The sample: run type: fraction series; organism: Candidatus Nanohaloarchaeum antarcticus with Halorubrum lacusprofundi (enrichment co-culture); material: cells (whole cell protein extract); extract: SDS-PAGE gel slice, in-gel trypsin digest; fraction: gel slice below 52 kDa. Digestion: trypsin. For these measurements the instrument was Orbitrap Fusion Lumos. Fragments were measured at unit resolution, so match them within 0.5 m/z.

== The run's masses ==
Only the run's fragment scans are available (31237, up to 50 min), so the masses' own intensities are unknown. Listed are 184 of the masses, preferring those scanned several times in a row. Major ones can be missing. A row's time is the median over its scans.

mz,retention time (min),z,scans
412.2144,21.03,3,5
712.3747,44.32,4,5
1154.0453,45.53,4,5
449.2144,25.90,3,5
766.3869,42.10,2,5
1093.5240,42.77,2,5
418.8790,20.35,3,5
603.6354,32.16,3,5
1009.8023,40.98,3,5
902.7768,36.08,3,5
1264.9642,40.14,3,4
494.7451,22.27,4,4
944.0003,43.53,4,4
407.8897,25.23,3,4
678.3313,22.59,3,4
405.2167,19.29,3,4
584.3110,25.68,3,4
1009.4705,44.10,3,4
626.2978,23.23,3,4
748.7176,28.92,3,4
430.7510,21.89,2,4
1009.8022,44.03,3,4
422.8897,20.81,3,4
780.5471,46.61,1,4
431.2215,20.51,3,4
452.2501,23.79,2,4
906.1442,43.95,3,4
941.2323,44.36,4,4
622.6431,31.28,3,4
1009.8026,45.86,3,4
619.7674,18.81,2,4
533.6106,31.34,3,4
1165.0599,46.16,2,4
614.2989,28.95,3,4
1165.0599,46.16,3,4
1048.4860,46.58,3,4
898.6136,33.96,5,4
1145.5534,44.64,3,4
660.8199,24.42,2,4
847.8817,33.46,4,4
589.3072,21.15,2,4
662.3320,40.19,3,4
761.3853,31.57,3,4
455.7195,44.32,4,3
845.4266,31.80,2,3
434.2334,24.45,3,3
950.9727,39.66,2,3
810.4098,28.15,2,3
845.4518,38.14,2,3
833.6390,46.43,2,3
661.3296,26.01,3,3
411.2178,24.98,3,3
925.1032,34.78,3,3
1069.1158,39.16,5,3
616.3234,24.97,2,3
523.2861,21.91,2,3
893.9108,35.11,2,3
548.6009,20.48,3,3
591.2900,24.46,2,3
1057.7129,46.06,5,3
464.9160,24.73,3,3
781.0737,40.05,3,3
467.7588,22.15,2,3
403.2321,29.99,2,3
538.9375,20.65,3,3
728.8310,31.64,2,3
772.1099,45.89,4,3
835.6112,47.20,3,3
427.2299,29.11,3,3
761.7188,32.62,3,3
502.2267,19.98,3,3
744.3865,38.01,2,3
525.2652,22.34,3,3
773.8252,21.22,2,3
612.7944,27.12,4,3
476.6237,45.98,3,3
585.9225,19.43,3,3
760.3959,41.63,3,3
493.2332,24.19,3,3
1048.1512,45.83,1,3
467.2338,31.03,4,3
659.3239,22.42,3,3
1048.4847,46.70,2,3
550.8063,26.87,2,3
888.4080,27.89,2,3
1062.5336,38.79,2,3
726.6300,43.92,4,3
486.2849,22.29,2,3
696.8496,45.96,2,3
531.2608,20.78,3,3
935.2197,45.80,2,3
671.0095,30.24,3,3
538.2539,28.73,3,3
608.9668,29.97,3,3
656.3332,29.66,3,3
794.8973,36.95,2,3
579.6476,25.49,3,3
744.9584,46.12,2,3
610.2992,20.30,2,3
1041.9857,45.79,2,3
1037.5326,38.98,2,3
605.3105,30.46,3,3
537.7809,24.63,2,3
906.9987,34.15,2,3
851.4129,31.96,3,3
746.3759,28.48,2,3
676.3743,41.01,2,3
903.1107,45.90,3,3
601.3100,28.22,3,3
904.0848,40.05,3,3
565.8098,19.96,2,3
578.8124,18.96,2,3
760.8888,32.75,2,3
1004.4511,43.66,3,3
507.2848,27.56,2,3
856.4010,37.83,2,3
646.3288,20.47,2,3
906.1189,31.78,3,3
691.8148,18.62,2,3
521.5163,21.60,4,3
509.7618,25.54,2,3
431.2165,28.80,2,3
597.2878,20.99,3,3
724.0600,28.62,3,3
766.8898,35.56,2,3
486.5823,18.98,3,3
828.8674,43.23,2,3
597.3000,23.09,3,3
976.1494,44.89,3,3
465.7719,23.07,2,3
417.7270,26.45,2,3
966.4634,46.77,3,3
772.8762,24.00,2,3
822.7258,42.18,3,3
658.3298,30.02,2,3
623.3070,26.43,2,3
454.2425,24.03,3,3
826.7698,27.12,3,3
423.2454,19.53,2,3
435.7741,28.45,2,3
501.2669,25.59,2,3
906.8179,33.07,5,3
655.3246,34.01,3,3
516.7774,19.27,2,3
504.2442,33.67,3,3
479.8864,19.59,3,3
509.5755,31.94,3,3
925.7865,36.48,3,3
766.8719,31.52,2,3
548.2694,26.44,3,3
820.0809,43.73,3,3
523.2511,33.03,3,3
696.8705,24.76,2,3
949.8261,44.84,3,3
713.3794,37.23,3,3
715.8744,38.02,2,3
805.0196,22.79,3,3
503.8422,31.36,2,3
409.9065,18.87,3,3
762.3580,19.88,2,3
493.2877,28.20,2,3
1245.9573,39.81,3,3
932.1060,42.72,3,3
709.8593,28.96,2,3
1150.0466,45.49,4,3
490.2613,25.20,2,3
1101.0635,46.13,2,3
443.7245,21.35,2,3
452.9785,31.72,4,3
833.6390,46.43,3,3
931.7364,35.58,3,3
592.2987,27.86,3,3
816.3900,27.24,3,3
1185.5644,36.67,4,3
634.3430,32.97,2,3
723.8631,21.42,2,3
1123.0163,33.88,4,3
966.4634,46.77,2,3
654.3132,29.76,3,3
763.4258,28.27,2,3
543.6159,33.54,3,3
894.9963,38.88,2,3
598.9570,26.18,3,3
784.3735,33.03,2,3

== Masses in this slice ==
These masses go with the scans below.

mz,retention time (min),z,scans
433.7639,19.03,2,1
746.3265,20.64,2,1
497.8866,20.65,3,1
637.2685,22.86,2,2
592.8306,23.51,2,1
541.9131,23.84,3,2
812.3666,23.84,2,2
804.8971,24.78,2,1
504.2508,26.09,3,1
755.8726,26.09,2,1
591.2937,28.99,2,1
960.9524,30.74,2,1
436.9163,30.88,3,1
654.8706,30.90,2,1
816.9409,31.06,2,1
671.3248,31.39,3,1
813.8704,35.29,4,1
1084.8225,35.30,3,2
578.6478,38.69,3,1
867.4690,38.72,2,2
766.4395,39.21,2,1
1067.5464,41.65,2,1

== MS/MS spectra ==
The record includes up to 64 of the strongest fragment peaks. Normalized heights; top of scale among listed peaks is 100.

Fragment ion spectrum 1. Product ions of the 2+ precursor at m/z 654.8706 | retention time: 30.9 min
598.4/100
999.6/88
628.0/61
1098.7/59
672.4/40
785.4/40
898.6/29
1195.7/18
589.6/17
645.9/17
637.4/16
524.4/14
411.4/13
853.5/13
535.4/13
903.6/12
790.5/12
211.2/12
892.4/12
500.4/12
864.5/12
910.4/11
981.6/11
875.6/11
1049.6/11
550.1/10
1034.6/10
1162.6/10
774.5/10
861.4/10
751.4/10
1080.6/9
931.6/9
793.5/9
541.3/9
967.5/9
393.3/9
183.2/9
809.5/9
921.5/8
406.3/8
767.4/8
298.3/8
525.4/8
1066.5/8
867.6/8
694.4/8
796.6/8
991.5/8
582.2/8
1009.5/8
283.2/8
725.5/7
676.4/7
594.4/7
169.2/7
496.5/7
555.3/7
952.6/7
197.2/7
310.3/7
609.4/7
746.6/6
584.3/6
Matches: {"LPVTLIHEMQK": "99%"}
Peak assignments:
* 183.2 = a2
* 211.2 = b2
* 310.3 = b3
* 393.3 = b4-H2O
* 406.3 = y3
* 411.4 = b4
* 496.5 = a5
* 500.4 = y8++
* 524.4 = b5
* 535.4 = y4
* 550.1 = y9++
* 589.6 = y10-H2O++
* 598.4 = y10++
* 637.4 = b6
* 645.9 = prec-H2O++
* 672.4 = y5
* 746.6 = a7
* 767.4 = y6-H2O
* 774.5 = b7
* 785.4 = y6
* 875.6 = a8
* 898.6 = y7
* 903.6 = b8
* 981.6 = y8-H2O
* 999.6 = y8
* 1034.6 = b9
* 1098.7 = y9
* 1162.6 = b10
* 1195.7 = y10

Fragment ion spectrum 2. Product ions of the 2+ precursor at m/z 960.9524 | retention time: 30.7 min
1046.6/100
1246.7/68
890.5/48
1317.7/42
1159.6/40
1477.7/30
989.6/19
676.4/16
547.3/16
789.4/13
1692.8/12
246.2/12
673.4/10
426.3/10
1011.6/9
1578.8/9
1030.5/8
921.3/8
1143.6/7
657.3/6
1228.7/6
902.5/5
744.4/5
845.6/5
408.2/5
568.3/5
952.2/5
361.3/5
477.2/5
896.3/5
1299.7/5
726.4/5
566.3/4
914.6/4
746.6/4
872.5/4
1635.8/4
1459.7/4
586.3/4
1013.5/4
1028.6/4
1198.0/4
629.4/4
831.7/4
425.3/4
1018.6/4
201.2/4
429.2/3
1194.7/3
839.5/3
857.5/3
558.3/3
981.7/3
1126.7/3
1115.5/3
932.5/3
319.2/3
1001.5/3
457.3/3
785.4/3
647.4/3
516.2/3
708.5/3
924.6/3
Matches: {"EVGGTC(cam)ASLGVTIEGEDAR": "99%"}
Peak assignments:
* 201.2 = a2
* 246.2 = y2
* 361.3 = y3
* 426.3 = b5-H2O
* 547.3 = y5
* 586.3 = b6-H2O
* 647.4 = a7
* 657.3 = b7-H2O
* 676.4 = y6
* 744.4 = b8-H2O
* 789.4 = y7
* 857.5 = b9-H2O
* 872.5 = y8-H2O
* 890.5 = y8
* 914.6 = b10-H2O
* 932.5 = b10
* 952.2 = prec-H2O++
* 989.6 = y9
* 1013.5 = b11-H2O
* 1028.6 = y10-H2O
* 1046.6 = y10
* 1115.5 = b12-NH3
* 1159.6 = y11
* 1246.7 = y12
* 1299.7 = y13-H2O
* 1317.7 = y13
* 1459.7 = y14-H2O
* 1477.7 = y14
* 1578.8 = y15
* 1635.8 = y16
* 1692.8 = y17

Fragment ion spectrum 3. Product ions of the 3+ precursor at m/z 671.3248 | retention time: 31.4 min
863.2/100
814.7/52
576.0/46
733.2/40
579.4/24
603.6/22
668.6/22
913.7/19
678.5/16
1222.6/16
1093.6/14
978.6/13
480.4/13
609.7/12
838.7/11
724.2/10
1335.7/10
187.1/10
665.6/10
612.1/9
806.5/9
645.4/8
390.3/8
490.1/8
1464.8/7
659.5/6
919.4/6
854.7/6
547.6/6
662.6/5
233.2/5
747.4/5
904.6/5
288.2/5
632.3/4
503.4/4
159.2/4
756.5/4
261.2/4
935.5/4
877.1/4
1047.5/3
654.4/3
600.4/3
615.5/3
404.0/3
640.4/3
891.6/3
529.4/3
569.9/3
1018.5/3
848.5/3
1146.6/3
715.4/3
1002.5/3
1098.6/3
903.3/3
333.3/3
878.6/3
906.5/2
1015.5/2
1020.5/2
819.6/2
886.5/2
Matches: {"GETPYELEDGDKVVFSAR": "99%"}
Peak assignments:
* 159.2 = a2
* 187.1 = b2
* 288.2 = b3
* 333.3 = y3
* 404.0 = y7++
* 480.4 = y4
* 490.1 = y9++
* 547.6 = y10++
* 576.0 = y15+++
* 579.4 = y5
* 609.7 = y16+++
* 612.1 = y11++
* 665.6 = prec-H2O+++
* 668.6 = y12++
* 678.5 = y6
* 724.2 = y13-H2O++
* 733.2 = y13++
* 806.5 = y7
* 814.7 = y14++
* 863.2 = y15++
* 913.7 = y16++
* 919.4 = b8
* 978.6 = y9
* 1093.6 = y10
* 1222.6 = y11
* 1335.7 = y12
* 1464.8 = y13

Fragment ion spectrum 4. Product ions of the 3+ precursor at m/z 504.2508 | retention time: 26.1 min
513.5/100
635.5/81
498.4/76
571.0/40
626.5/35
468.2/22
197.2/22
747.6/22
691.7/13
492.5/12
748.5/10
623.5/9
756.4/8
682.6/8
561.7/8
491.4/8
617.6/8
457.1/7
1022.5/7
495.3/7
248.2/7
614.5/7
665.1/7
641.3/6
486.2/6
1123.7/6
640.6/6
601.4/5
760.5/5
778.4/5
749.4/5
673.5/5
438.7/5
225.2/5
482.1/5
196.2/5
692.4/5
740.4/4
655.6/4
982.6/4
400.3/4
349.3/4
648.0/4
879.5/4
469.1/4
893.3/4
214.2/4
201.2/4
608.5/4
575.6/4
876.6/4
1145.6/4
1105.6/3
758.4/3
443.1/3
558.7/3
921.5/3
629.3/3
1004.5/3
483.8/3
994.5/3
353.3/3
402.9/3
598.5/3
Matches: {"QIEDLRDEYTTK": "99%"}
Peak assignments:
* 214.2 = a2
* 225.2 = b2-NH3
* 248.2 = y2
* 349.3 = y3
* 353.3 = b3-H2O
* 468.2 = b4-H2O
* 486.2 = b4
* 498.4 = prec-H2O+++
* 513.5 = y8++
* 571.0 = y9++
* 623.5 = b10-H2O++
* 626.5 = y10-H2O++
* 635.5 = y10++
* 641.3 = y5
* 682.6 = b11++ or y11-H2O++
* 691.7 = y11++
* 756.4 = y6

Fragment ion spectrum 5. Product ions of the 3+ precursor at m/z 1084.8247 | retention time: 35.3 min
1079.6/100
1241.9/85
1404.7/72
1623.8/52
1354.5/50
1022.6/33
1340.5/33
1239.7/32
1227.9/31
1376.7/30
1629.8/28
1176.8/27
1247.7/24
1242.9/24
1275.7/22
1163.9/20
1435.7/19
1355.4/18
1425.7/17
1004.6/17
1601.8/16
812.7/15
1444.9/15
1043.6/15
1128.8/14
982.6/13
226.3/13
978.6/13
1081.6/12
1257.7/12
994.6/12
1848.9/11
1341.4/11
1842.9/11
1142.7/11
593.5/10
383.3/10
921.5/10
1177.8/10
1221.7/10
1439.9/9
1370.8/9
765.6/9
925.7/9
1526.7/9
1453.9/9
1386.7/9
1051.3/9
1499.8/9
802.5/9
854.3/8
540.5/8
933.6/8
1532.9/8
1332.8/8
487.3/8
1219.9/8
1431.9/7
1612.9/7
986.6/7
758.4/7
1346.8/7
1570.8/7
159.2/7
Matches: {"EIDRDEYTPGVEPQPTWC(cam)PGC(cam)GDFSVLK": "99%"}
Peak assignments:
* 159.2 = Imm-W
* 383.3 = y7++
* 540.5 = y10++
* 593.5 = y5
* 758.4 = b6
* 765.6 = y7
* 812.7 = y14++
* 921.5 = b7
* 982.6 = y9
* 994.6 = a8
* 1004.6 = b8-H2O
* 1022.6 = b8
* 1079.6 = y10
* 1221.7 = y11-H2O
* 1239.7 = y11
* 1247.7 = a11
* 1257.7 = b11-H2O
* 1275.7 = b11
* 1376.7 = a12
* 1386.7 = b12-H2O
* 1404.7 = b12
* 1425.7 = y12
* 1526.7 = y13
* 1612.9 = b14-NH3
* 1623.8 = y14
* 1629.8 = b14
* 1848.9 = y16

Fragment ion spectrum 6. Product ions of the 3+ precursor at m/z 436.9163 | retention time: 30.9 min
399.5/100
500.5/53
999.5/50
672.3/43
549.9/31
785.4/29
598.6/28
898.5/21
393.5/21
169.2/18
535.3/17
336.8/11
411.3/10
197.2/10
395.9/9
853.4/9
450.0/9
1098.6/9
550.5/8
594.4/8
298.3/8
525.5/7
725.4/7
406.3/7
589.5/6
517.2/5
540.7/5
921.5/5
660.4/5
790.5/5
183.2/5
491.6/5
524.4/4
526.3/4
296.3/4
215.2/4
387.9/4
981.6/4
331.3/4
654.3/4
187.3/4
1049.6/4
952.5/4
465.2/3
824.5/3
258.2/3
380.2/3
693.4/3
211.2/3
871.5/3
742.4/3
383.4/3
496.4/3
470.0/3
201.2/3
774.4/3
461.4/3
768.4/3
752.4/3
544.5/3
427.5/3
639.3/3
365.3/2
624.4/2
Same neutral mass as scan 1, at another charge and at about the same time. Recurring here: that scan's y5, y6, y7, y8, y8++, y9, y9++ and y10++.
Matches: {"LPVTLIHEMQK": "99%"}
Peak assignments:
* 183.2 = a2
* 211.2 = b2
* 258.2 = y2-NH3
* 336.8 = y5++
* 387.9 = b7++
* 393.5 = y6++
* 399.5 = y10+++
* 406.3 = y3
* 411.3 = b4
* 450.0 = y7++
* 500.5 = y8++
* 517.2 = y4-H2O
* 524.4 = b5
* 535.3 = y4
* 549.9 = y9++
* 598.6 = y10++
* 654.3 = y5-H2O
* 672.3 = y5
* 768.4 = y6-NH3
* 774.4 = b7
* 785.4 = y6
* 898.5 = y7
* 981.6 = y8-H2O
* 999.5 = y8
* 1098.6 = y9

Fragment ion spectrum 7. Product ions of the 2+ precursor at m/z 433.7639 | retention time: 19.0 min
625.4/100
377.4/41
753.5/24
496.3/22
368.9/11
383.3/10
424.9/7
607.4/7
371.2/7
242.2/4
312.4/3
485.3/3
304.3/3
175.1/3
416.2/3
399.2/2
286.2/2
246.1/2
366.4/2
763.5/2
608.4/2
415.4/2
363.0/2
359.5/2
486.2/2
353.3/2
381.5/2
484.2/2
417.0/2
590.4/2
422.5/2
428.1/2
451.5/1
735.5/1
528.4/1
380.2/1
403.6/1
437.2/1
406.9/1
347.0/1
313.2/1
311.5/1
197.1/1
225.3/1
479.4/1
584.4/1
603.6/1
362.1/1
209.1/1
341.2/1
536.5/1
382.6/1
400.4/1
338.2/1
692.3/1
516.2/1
Matches: {"IKEIHAR": "99%"}
Peak assignments:
* 175.1 = y1
* 242.2 = b2
* 246.1 = y2
* 304.3 = y5-H2O++
* 371.2 = b3
* 377.4 = y6++
* 383.3 = y3
* 424.9 = prec-H2O++
* 496.3 = y4
* 607.4 = y5-H2O
* 625.4 = y5
* 753.5 = y6

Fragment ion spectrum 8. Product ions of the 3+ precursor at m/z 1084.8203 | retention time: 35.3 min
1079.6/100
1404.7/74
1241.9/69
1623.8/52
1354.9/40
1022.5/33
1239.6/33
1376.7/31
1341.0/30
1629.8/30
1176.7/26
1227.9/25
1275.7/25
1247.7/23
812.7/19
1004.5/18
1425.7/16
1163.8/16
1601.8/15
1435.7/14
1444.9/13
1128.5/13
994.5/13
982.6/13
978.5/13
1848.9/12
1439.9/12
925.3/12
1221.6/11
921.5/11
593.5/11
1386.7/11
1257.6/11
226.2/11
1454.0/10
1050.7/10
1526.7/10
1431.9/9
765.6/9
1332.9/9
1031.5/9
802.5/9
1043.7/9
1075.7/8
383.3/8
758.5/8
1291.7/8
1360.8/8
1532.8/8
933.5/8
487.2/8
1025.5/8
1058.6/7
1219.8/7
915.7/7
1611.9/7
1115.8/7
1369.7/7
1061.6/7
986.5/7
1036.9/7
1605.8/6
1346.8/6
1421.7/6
The same precursor as scan 5 and at about the same time. Shared peaks include that scan's y9, y10, y11, y12, y13, y14, y14++ and y16.
Matches: {"EIDRDEYTPGVEPQPTWC(cam)PGC(cam)GDFSVLK": "99%"}
Peak assignments:
* 226.2 = b2-NH3
* 383.3 = y7++
* 593.5 = y5
* 758.5 = b6
* 765.6 = y7
* 812.7 = y14++
* 921.5 = b7
* 925.3 = y16++
* 982.6 = y9
* 994.5 = a8
* 1004.5 = b8-H2O or y26+++
* 1022.5 = b8
* 1058.6 = y19-H2O++
* 1061.6 = y10-H2O
* 1079.6 = y10
* 1176.7 = b10
* 1221.6 = y11-H2O
* 1239.6 = y11
* 1247.7 = a11
* 1257.6 = b11-H2O
* 1275.7 = b11
* 1376.7 = a12
* 1386.7 = b12-H2O
* 1404.7 = b12
* 1425.7 = y12
* 1526.7 = y13
* 1605.8 = y14-H2O
* 1611.9 = b14-H2O
* 1623.8 = y14
* 1629.8 = b14
* 1848.9 = y16

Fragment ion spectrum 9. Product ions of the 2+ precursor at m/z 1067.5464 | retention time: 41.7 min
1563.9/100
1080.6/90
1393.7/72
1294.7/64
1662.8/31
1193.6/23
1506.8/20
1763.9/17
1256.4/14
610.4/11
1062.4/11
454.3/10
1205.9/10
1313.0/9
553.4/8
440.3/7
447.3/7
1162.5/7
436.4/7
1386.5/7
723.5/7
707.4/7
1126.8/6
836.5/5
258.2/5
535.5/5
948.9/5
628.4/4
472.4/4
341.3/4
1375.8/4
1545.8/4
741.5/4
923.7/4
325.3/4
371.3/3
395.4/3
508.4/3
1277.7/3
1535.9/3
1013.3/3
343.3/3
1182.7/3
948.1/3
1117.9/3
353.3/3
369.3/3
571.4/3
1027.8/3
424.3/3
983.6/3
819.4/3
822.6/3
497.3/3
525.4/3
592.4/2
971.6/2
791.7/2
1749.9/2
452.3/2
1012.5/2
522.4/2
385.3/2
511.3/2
Matches: {"EGALTVGIVTLPFEM(ox)EGQAR": "99%"}
Peak assignments:
* 258.2 = b3
* 343.3 = a4
* 353.3 = b4-H2O
* 371.3 = b4
* 454.3 = b5-H2O
* 472.4 = b5
* 553.4 = b6-H2O
* 571.4 = b6
* 610.4 = b7-H2O
* 628.4 = b7
* 707.4 = y6
* 723.5 = b8-H2O
* 741.5 = b8
* 819.4 = y7-NH3
* 822.6 = b9-H2O
* 836.5 = y7
* 923.7 = b10-H2O
* 983.6 = y8
* 1062.4 = y9-H2O
* 1080.6 = y9
* 1193.6 = y10
* 1277.7 = y11-NH3
* 1294.7 = y11
* 1375.8 = y12-H2O
* 1393.7 = y12
* 1506.8 = y13
* 1545.8 = y14-H2O
* 1563.9 = y14
* 1662.8 = y15
* 1763.9 = y16

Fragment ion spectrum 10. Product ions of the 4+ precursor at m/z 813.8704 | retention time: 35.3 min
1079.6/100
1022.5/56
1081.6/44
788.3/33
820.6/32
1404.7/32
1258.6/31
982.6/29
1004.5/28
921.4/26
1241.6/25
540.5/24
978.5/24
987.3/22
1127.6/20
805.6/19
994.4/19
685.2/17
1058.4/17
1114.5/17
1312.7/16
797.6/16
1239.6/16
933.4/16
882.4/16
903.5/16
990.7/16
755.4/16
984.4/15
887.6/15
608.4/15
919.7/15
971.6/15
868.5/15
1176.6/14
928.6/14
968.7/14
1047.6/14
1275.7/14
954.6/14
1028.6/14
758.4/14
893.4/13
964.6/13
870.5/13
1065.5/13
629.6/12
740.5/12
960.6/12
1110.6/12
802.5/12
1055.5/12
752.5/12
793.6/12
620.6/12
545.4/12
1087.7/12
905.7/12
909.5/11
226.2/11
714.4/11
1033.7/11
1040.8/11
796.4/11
The same neutral mass as scan 5, in a different charge state and at about the same time. Shared peaks include that scan's b7, b8, b11, b12, y9, y10, y10++ and y11.
Matches: {"EIDRDEYTPGVEPQPTWC(cam)PGC(cam)GDFSVLK": "90%"}
Peak assignments:
* 540.5 = y10++
* 740.5 = b6-H2O
* 758.4 = b6
* 905.7 = b16-H2O++
* 921.4 = b7
* 982.6 = y9
* 1004.5 = b8-H2O or y26+++
* 1022.5 = b8
* 1079.6 = y10
* 1087.7 = b18++
* 1176.6 = b10
* 1239.6 = y11
* 1258.6 = b11-NH3
* 1275.7 = b11
* 1312.7 = y23++
* 1404.7 = b12

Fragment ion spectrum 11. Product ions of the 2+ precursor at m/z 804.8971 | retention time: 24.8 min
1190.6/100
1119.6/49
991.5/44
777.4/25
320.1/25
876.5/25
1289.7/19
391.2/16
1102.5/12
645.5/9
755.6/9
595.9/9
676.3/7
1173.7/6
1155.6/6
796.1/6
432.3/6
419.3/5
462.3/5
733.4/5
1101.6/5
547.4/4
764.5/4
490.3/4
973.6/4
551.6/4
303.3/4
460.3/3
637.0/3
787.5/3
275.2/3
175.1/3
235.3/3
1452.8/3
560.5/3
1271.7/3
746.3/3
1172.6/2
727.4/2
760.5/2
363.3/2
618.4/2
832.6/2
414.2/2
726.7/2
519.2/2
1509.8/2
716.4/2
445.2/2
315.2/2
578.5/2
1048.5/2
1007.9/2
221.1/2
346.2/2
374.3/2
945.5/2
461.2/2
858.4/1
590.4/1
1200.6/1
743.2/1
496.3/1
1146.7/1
Matches: {"VGYVAQDVTEDEKR": "99%"}
Peak assignments:
* 175.1 = y1
* 303.3 = y2
* 320.1 = b3
* 391.2 = a4
* 419.3 = b4
* 432.3 = y3
* 462.3 = a5
* 490.3 = b5
* 547.4 = y4
* 560.5 = y9++
* 595.9 = y10++
* 618.4 = b6
* 645.5 = y11++
* 676.3 = y5
* 716.4 = b7-NH3
* 733.4 = b7
* 755.6 = y13++
* 760.5 = y6-NH3
* 777.4 = y6
* 796.1 = prec-H2O++
* 832.6 = b8
* 858.4 = y7-H2O
* 876.5 = y7
* 973.6 = y8-H2O
* 991.5 = y8
* 1101.6 = y9-H2O
* 1102.5 = y9-NH3
* 1119.6 = y9
* 1172.6 = y10-H2O
* 1173.7 = y10-NH3
* 1190.6 = y10
* 1271.7 = y11-H2O
* 1289.7 = y11
* 1452.8 = y12
* 1509.8 = y13

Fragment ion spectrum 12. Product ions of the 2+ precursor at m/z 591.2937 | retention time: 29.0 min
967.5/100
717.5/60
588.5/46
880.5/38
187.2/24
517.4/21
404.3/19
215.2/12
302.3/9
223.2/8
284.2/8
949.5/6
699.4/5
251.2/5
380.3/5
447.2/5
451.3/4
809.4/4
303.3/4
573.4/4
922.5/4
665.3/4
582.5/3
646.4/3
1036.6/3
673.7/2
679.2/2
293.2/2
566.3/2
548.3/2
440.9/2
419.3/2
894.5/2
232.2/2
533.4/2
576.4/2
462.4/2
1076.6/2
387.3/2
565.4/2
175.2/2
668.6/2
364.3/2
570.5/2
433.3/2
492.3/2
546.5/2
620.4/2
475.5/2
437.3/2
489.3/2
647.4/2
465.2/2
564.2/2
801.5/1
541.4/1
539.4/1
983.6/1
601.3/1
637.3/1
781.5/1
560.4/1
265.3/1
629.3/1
Matches: {"DVSYEAITAGR": "99%"}
Peak assignments:
* 187.2 = a2
* 215.2 = b2
* 284.2 = b3-H2O
* 302.3 = b3
* 303.3 = y3
* 404.3 = y4
* 440.9 = y8++
* 447.2 = b4-H2O
* 517.4 = y5
* 566.3 = a5
* 582.5 = prec-H2O++
* 588.5 = y6
* 665.3 = b6
* 699.4 = y7-H2O
* 717.5 = y7
* 880.5 = y8
* 922.5 = a9
* 949.5 = y9-H2O
* 967.5 = y9

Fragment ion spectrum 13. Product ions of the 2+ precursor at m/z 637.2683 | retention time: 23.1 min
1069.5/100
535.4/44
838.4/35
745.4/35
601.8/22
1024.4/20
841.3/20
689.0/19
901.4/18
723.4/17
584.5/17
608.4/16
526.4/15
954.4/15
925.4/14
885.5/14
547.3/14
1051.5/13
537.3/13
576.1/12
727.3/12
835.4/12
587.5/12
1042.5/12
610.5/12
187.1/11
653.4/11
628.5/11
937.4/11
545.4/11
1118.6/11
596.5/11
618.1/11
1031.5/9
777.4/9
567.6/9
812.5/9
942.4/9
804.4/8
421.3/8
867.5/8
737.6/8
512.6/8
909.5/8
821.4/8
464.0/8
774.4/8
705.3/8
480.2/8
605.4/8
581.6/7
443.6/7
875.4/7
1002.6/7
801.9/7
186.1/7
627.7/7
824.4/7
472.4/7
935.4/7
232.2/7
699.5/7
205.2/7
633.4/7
Matches: no reliable match

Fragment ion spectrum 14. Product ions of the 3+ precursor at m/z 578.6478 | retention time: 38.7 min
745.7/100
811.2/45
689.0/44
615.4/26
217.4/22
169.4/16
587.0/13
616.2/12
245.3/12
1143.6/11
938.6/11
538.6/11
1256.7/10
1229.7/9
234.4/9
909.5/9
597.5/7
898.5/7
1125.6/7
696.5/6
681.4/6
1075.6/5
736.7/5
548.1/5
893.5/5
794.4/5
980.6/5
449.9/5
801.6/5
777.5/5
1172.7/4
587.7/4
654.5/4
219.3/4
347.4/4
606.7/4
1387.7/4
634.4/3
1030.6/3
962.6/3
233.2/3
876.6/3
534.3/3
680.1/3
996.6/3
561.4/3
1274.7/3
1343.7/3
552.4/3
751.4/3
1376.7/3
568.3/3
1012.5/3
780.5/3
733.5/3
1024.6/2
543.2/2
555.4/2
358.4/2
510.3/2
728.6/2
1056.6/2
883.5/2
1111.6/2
Matches: {"LMLFGPHEIVSYLSK": "99%"}
Peak assignments:
* 217.4 = a2 or y2-NH3
* 234.4 = y2
* 245.3 = b2
* 347.4 = y3
* 358.4 = b3
* 510.3 = y4
* 538.6 = y9++
* 587.0 = y10++
* 597.5 = y5
* 615.4 = y11++
* 689.0 = y12++
* 696.5 = y6
* 745.7 = y13++
* 794.4 = b14++
* 811.2 = y14++
* 938.6 = y8
* 1075.6 = y9
* 1172.7 = y10
* 1229.7 = y11
* 1376.7 = y12
* 1387.7 = b12

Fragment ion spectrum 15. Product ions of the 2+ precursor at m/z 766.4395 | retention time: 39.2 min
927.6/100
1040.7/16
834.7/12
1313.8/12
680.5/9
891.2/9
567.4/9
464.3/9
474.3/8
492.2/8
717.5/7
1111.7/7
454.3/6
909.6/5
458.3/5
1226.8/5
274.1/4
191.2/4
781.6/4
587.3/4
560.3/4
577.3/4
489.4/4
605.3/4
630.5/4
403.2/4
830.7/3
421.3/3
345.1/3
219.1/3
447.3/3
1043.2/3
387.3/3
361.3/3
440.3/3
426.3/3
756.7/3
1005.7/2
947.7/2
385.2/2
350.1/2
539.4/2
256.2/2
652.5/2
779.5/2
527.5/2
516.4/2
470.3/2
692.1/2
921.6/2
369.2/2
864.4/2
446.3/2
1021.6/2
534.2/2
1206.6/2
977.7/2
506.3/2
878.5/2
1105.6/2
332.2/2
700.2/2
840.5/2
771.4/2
Matches: {"AFSDALPLSGVILTK": "99%"}
Peak assignments:
* 191.2 = a2
* 219.1 = b2
* 361.3 = y3
* 403.2 = b4-H2O
* 421.3 = b4
* 464.3 = y9++ or a5
* 474.3 = y4 or b5-H2O
* 492.2 = b5
* 577.3 = a6
* 587.3 = b6-H2O
* 605.3 = b6
* 630.5 = y6
* 717.5 = y7
* 830.7 = y8
* 909.6 = y9-H2O
* 927.6 = y9
* 1040.7 = y10
* 1111.7 = y11
* 1226.8 = y12
* 1313.8 = y13

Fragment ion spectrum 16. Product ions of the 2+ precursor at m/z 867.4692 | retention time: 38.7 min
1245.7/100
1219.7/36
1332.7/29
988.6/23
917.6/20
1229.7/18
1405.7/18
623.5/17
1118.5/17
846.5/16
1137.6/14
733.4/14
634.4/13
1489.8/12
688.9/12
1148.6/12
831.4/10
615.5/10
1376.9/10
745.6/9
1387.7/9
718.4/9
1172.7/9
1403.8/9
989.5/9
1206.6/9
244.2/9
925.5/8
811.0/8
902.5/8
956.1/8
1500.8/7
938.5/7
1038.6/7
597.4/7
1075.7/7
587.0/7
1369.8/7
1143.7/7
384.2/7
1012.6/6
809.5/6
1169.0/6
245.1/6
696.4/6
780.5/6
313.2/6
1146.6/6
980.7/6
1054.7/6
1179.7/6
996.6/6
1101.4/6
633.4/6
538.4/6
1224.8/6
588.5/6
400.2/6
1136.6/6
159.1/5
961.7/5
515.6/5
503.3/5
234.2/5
The same neutral mass as scan 14, in a different charge state and at about the same time. Recurring here: that scan's y10, y10++, y11, y11++, y12, y12++, y13++ and y14++.
Matches: {"LMLFGPHEIVSYLSK": "99%"}
Peak assignments:
* 234.2 = y2
* 245.1 = b2
* 538.4 = y9++
* 587.0 = y10++
* 597.4 = y5
* 615.5 = y11++
* 688.9 = y12++
* 696.4 = y6
* 745.6 = y13++
* 809.5 = y7
* 811.0 = y14++
* 925.5 = b8
* 938.5 = y8
* 1038.6 = b9
* 1075.7 = y9
* 1137.6 = b10
* 1172.7 = y10
* 1206.6 = b11-H2O
* 1224.8 = b11
* 1229.7 = y11
* 1369.8 = b12-H2O
* 1376.9 = y12
* 1387.7 = b12
* 1489.8 = y13
* 1500.8 = b13

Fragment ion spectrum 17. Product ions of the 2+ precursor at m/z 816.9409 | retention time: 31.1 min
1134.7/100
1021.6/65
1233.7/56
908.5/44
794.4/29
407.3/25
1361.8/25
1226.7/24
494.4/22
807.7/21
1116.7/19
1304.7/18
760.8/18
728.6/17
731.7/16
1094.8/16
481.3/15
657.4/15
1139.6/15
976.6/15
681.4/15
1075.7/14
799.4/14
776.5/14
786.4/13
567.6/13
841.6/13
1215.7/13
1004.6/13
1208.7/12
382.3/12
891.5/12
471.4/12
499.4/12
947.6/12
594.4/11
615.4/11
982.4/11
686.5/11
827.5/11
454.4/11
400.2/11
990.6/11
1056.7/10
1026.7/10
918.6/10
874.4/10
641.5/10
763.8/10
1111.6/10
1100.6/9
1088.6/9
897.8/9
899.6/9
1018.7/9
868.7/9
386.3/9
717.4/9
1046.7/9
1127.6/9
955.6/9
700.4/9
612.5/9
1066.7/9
Matches: {"LGTGAVLLNHYSPYK": "99%"}
Peak assignments:
* 382.3 = b5-H2O
* 400.2 = b5
* 407.3 = y3
* 471.4 = a6
* 481.3 = b6-H2O
* 494.4 = y4
* 499.4 = b6
* 594.4 = b7-H2O
* 612.5 = b7
* 657.4 = y5
* 681.4 = y12++
* 794.4 = y6
* 908.5 = y7
* 976.6 = b10
* 1004.6 = y8-NH3
* 1021.6 = y8
* 1116.7 = y9-H2O
* 1134.7 = y9
* 1139.6 = b11
* 1208.7 = b12-H2O
* 1215.7 = y10-H2O
* 1226.7 = b12
* 1233.7 = y10
* 1304.7 = y11
* 1361.8 = y12

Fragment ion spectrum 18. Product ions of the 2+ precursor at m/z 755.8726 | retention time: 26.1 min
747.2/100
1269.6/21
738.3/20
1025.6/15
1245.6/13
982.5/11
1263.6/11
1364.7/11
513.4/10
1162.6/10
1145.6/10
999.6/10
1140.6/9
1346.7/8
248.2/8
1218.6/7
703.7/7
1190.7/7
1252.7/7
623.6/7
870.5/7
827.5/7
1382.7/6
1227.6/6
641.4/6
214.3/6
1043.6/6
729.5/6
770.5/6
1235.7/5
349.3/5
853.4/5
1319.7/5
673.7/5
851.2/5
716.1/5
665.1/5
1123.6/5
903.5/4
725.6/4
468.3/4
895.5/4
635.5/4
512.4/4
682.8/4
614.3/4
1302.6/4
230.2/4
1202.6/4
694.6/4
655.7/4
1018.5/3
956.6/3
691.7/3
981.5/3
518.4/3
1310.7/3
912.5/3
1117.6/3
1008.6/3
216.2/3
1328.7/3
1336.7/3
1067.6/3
Same neutral mass as scan 4, in a different charge state and at about the same time. Shared peaks include scan 4's y2, y3, y5, y8++ and y10++.
Matches: {"QIEDLRDEYTTK": "99%"}
Peak assignments:
* 214.3 = a2
* 230.2 = y2-H2O
* 248.2 = y2
* 349.3 = y3
* 468.3 = b4-H2O
* 512.4 = y4
* 513.4 = y8++
* 635.5 = y10++
* 641.4 = y5
* 747.2 = prec-H2O++
* 853.4 = b7-NH3
* 870.5 = b7
* 895.5 = y7-NH3
* 912.5 = y7
* 981.5 = b8-H2O
* 982.5 = b8-NH3
* 999.6 = b8
* 1008.6 = y8-NH3
* 1025.6 = y8
* 1123.6 = y9-NH3
* 1140.6 = y9
* 1145.6 = b9-NH3
* 1162.6 = b9
* 1245.6 = b10-H2O
* 1252.7 = y10-NH3
* 1263.6 = b10
* 1269.6 = y10
* 1346.7 = b11-H2O
* 1364.7 = b11
* 1382.7 = y11

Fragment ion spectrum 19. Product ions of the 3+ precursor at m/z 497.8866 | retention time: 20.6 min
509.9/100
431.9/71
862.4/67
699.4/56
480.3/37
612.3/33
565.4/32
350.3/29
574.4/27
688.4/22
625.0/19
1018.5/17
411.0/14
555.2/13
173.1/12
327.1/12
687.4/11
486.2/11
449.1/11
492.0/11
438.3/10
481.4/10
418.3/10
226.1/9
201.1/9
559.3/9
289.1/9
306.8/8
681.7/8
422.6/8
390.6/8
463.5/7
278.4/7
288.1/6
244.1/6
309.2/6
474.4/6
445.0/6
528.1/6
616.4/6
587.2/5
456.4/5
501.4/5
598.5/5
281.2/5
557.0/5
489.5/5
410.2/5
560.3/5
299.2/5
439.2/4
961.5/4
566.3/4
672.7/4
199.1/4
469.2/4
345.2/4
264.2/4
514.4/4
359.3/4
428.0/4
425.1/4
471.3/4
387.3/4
Matches: {"ENTEGVYSGHENR": "99%"}
Peak assignments:
* 173.1 = b3++
* 226.1 = b2-H2O
* 244.1 = b2
* 289.1 = y2
* 306.8 = y5++ or b6-H2O++
* 327.1 = b3-H2O
* 345.2 = b3
* 350.3 = y6++
* 418.3 = y3
* 431.9 = y7++
* 469.2 = b9++
* 474.4 = b4
* 492.0 = prec-H2O+++
* 509.9 = y9++
* 555.2 = y4
* 565.4 = y10-H2O++
* 574.4 = y10++
* 612.3 = y5
* 625.0 = y11++
* 699.4 = y6
* 862.4 = y7
* 961.5 = y8
* 1018.5 = y9

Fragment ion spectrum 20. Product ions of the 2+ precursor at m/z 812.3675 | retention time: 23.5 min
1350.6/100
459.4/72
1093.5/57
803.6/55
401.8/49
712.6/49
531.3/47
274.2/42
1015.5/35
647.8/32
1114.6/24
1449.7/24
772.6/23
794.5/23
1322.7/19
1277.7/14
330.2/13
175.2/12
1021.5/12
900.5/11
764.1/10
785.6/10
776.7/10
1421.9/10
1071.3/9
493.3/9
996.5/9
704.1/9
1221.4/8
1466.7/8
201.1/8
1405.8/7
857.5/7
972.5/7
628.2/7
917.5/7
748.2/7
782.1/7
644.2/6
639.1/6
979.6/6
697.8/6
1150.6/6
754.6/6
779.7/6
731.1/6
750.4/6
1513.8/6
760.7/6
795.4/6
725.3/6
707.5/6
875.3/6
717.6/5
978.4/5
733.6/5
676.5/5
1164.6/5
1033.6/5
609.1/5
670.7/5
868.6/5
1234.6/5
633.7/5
Matches: {"AEEYVDDRDAGEVR": "99%"}
Peak assignments:
* 175.2 = y1
* 201.1 = b2
* 274.2 = y2
* 330.2 = b3
* 401.8 = y7++
* 459.4 = y8++
* 493.3 = b4
* 531.3 = y5
* 647.8 = y11++
* 707.5 = b6
* 712.6 = y12++
* 776.7 = y13++
* 794.5 = a7
* 803.6 = prec-H2O++
* 900.5 = y8-NH3
* 917.5 = y8
* 978.4 = b8
* 1015.5 = y9-NH3
* 1093.5 = b9
* 1114.6 = y10-NH3
* 1164.6 = b10
* 1221.4 = b11
* 1277.7 = y11-NH3
* 1322.7 = a12
* 1350.6 = b12
* 1405.8 = y12-H2O
* 1449.7 = b13

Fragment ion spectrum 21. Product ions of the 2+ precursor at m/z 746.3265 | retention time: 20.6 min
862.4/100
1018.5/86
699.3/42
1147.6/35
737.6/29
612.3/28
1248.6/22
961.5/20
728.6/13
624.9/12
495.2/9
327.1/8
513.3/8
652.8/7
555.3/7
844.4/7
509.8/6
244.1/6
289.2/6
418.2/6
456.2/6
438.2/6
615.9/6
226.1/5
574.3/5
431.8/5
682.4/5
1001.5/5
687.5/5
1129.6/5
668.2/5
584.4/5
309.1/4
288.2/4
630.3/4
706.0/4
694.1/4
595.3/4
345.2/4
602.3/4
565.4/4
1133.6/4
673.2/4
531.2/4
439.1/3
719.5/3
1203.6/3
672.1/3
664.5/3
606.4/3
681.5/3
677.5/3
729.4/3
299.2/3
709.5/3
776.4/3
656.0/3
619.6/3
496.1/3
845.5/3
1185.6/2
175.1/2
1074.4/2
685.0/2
Same neutral mass as scan 19, in a different charge state and at about the same time. Shared peaks include that scan's y6, y7, y7++, y8, y9, y9++, y10++ and y11++.
Matches: {"ENTEGVYSGHENR": "99%"}
Peak assignments:
* 175.1 = y1
* 226.1 = b2-H2O
* 244.1 = b2
* 289.2 = y2
* 327.1 = b3-H2O
* 345.2 = b3
* 418.2 = y3
* 431.8 = y7++
* 456.2 = b4-H2O
* 509.8 = y9++
* 513.3 = b5-H2O
* 531.2 = b5
* 555.3 = y4
* 574.3 = y10++
* 595.3 = y5-NH3
* 612.3 = y5
* 624.9 = y11++
* 630.3 = b6
* 699.3 = y6
* 737.6 = prec-H2O++
* 776.4 = b7-NH3
* 844.4 = y7-H2O
* 845.5 = y7-H2O 13C
* 862.4 = y7
* 961.5 = y8
* 1001.5 = y9-NH3
* 1018.5 = y9
* 1074.4 = b10
* 1147.6 = y10
* 1185.6 = b11-H2O
* 1203.6 = b11
* 1248.6 = y11

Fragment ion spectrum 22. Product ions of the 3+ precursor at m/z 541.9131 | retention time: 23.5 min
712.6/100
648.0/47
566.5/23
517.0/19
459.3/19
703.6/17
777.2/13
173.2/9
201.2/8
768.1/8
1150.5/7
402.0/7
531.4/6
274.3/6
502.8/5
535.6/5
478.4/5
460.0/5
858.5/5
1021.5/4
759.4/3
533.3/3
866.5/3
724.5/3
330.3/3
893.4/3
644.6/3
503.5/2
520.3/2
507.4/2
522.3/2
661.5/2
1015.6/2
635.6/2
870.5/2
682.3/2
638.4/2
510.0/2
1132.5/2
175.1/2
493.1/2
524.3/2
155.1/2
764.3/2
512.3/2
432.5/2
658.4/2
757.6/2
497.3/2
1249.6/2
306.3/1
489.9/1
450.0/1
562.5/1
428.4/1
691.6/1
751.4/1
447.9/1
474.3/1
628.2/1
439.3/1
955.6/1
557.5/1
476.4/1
The same neutral mass as scan 20, in a different charge state and at about the same time. Recurring here: scan 20's b3, y2, y5, y7++, y8++, y11++, y12++ and y13++.
Matches: {"AEEYVDDRDAGEVR": "99%"}
Peak assignments:
* 173.2 = a2
* 201.2 = b2
* 274.3 = y2
* 330.3 = b3
* 402.0 = y7++
* 459.3 = y8++
* 517.0 = y9++
* 531.4 = y5
* 566.5 = y10++
* 648.0 = y11++
* 703.6 = y12-H2O++
* 712.6 = y12++
* 768.1 = y13-H2O++
* 777.2 = y13++
* 1015.6 = y9-NH3

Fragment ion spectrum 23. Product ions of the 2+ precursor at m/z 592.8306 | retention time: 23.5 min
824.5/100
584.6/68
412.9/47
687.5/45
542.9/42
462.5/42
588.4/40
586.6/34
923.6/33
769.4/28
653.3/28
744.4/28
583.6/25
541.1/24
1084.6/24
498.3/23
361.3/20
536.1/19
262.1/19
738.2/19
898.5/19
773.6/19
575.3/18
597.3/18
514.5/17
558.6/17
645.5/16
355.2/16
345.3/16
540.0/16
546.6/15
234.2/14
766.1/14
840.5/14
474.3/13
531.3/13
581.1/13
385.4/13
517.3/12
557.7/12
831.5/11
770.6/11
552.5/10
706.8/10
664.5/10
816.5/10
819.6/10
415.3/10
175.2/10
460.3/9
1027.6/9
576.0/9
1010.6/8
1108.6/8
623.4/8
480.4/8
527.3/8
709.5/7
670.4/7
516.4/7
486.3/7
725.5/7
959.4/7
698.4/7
Matches: {"NFVHVKDVAR": "99%"}
Peak assignments:
* 175.2 = y1
* 234.2 = a2
* 262.1 = b2
* 345.3 = y3
* 361.3 = b3
* 412.9 = y7++
* 460.3 = y4
* 462.5 = y8++
* 480.4 = b4-H2O
* 498.3 = b4
* 536.1 = y9++
* 588.4 = y5
* 597.3 = b5
* 670.4 = y6-NH3
* 687.5 = y6
* 725.5 = b6
* 824.5 = y7
* 840.5 = b7
* 923.6 = y8
* 1010.6 = b9

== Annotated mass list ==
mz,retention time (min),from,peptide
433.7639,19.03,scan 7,IKEIHAR
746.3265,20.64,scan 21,ENTEGVYSGHENR
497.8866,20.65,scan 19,ENTEGVYSGHENR
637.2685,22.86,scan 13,unlabelled
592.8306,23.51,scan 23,NFVHVKDVAR
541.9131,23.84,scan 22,AEEYVDDRDAGEVR
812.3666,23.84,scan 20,AEEYVDDRDAGEVR
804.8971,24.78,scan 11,VGYVAQDVTEDEKR
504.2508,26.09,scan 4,QIEDLRDEYTTK
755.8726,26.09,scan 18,QIEDLRDEYTTK
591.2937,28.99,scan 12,DVSYEAITAGR
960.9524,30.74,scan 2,EVGGTC(cam)ASLGVTIEGEDAR
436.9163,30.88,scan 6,LPVTLIHEMQK
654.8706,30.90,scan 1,LPVTLIHEMQK
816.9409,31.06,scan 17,LGTGAVLLNHYSPYK
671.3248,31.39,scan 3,GETPYELEDGDKVVFSAR
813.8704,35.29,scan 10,EIDRDEYTPGVEPQPTWC(cam)PGC(cam)GDFSVLK
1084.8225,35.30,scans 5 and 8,EIDRDEYTPGVEPQPTWC(cam)PGC(cam)GDFSVLK
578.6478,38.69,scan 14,LMLFGPHEIVSYLSK
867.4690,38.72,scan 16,LMLFGPHEIVSYLSK
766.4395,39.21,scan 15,AFSDALPLSGVILTK
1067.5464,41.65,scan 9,EGALTVGIVTLPFEM(ox)EGQAR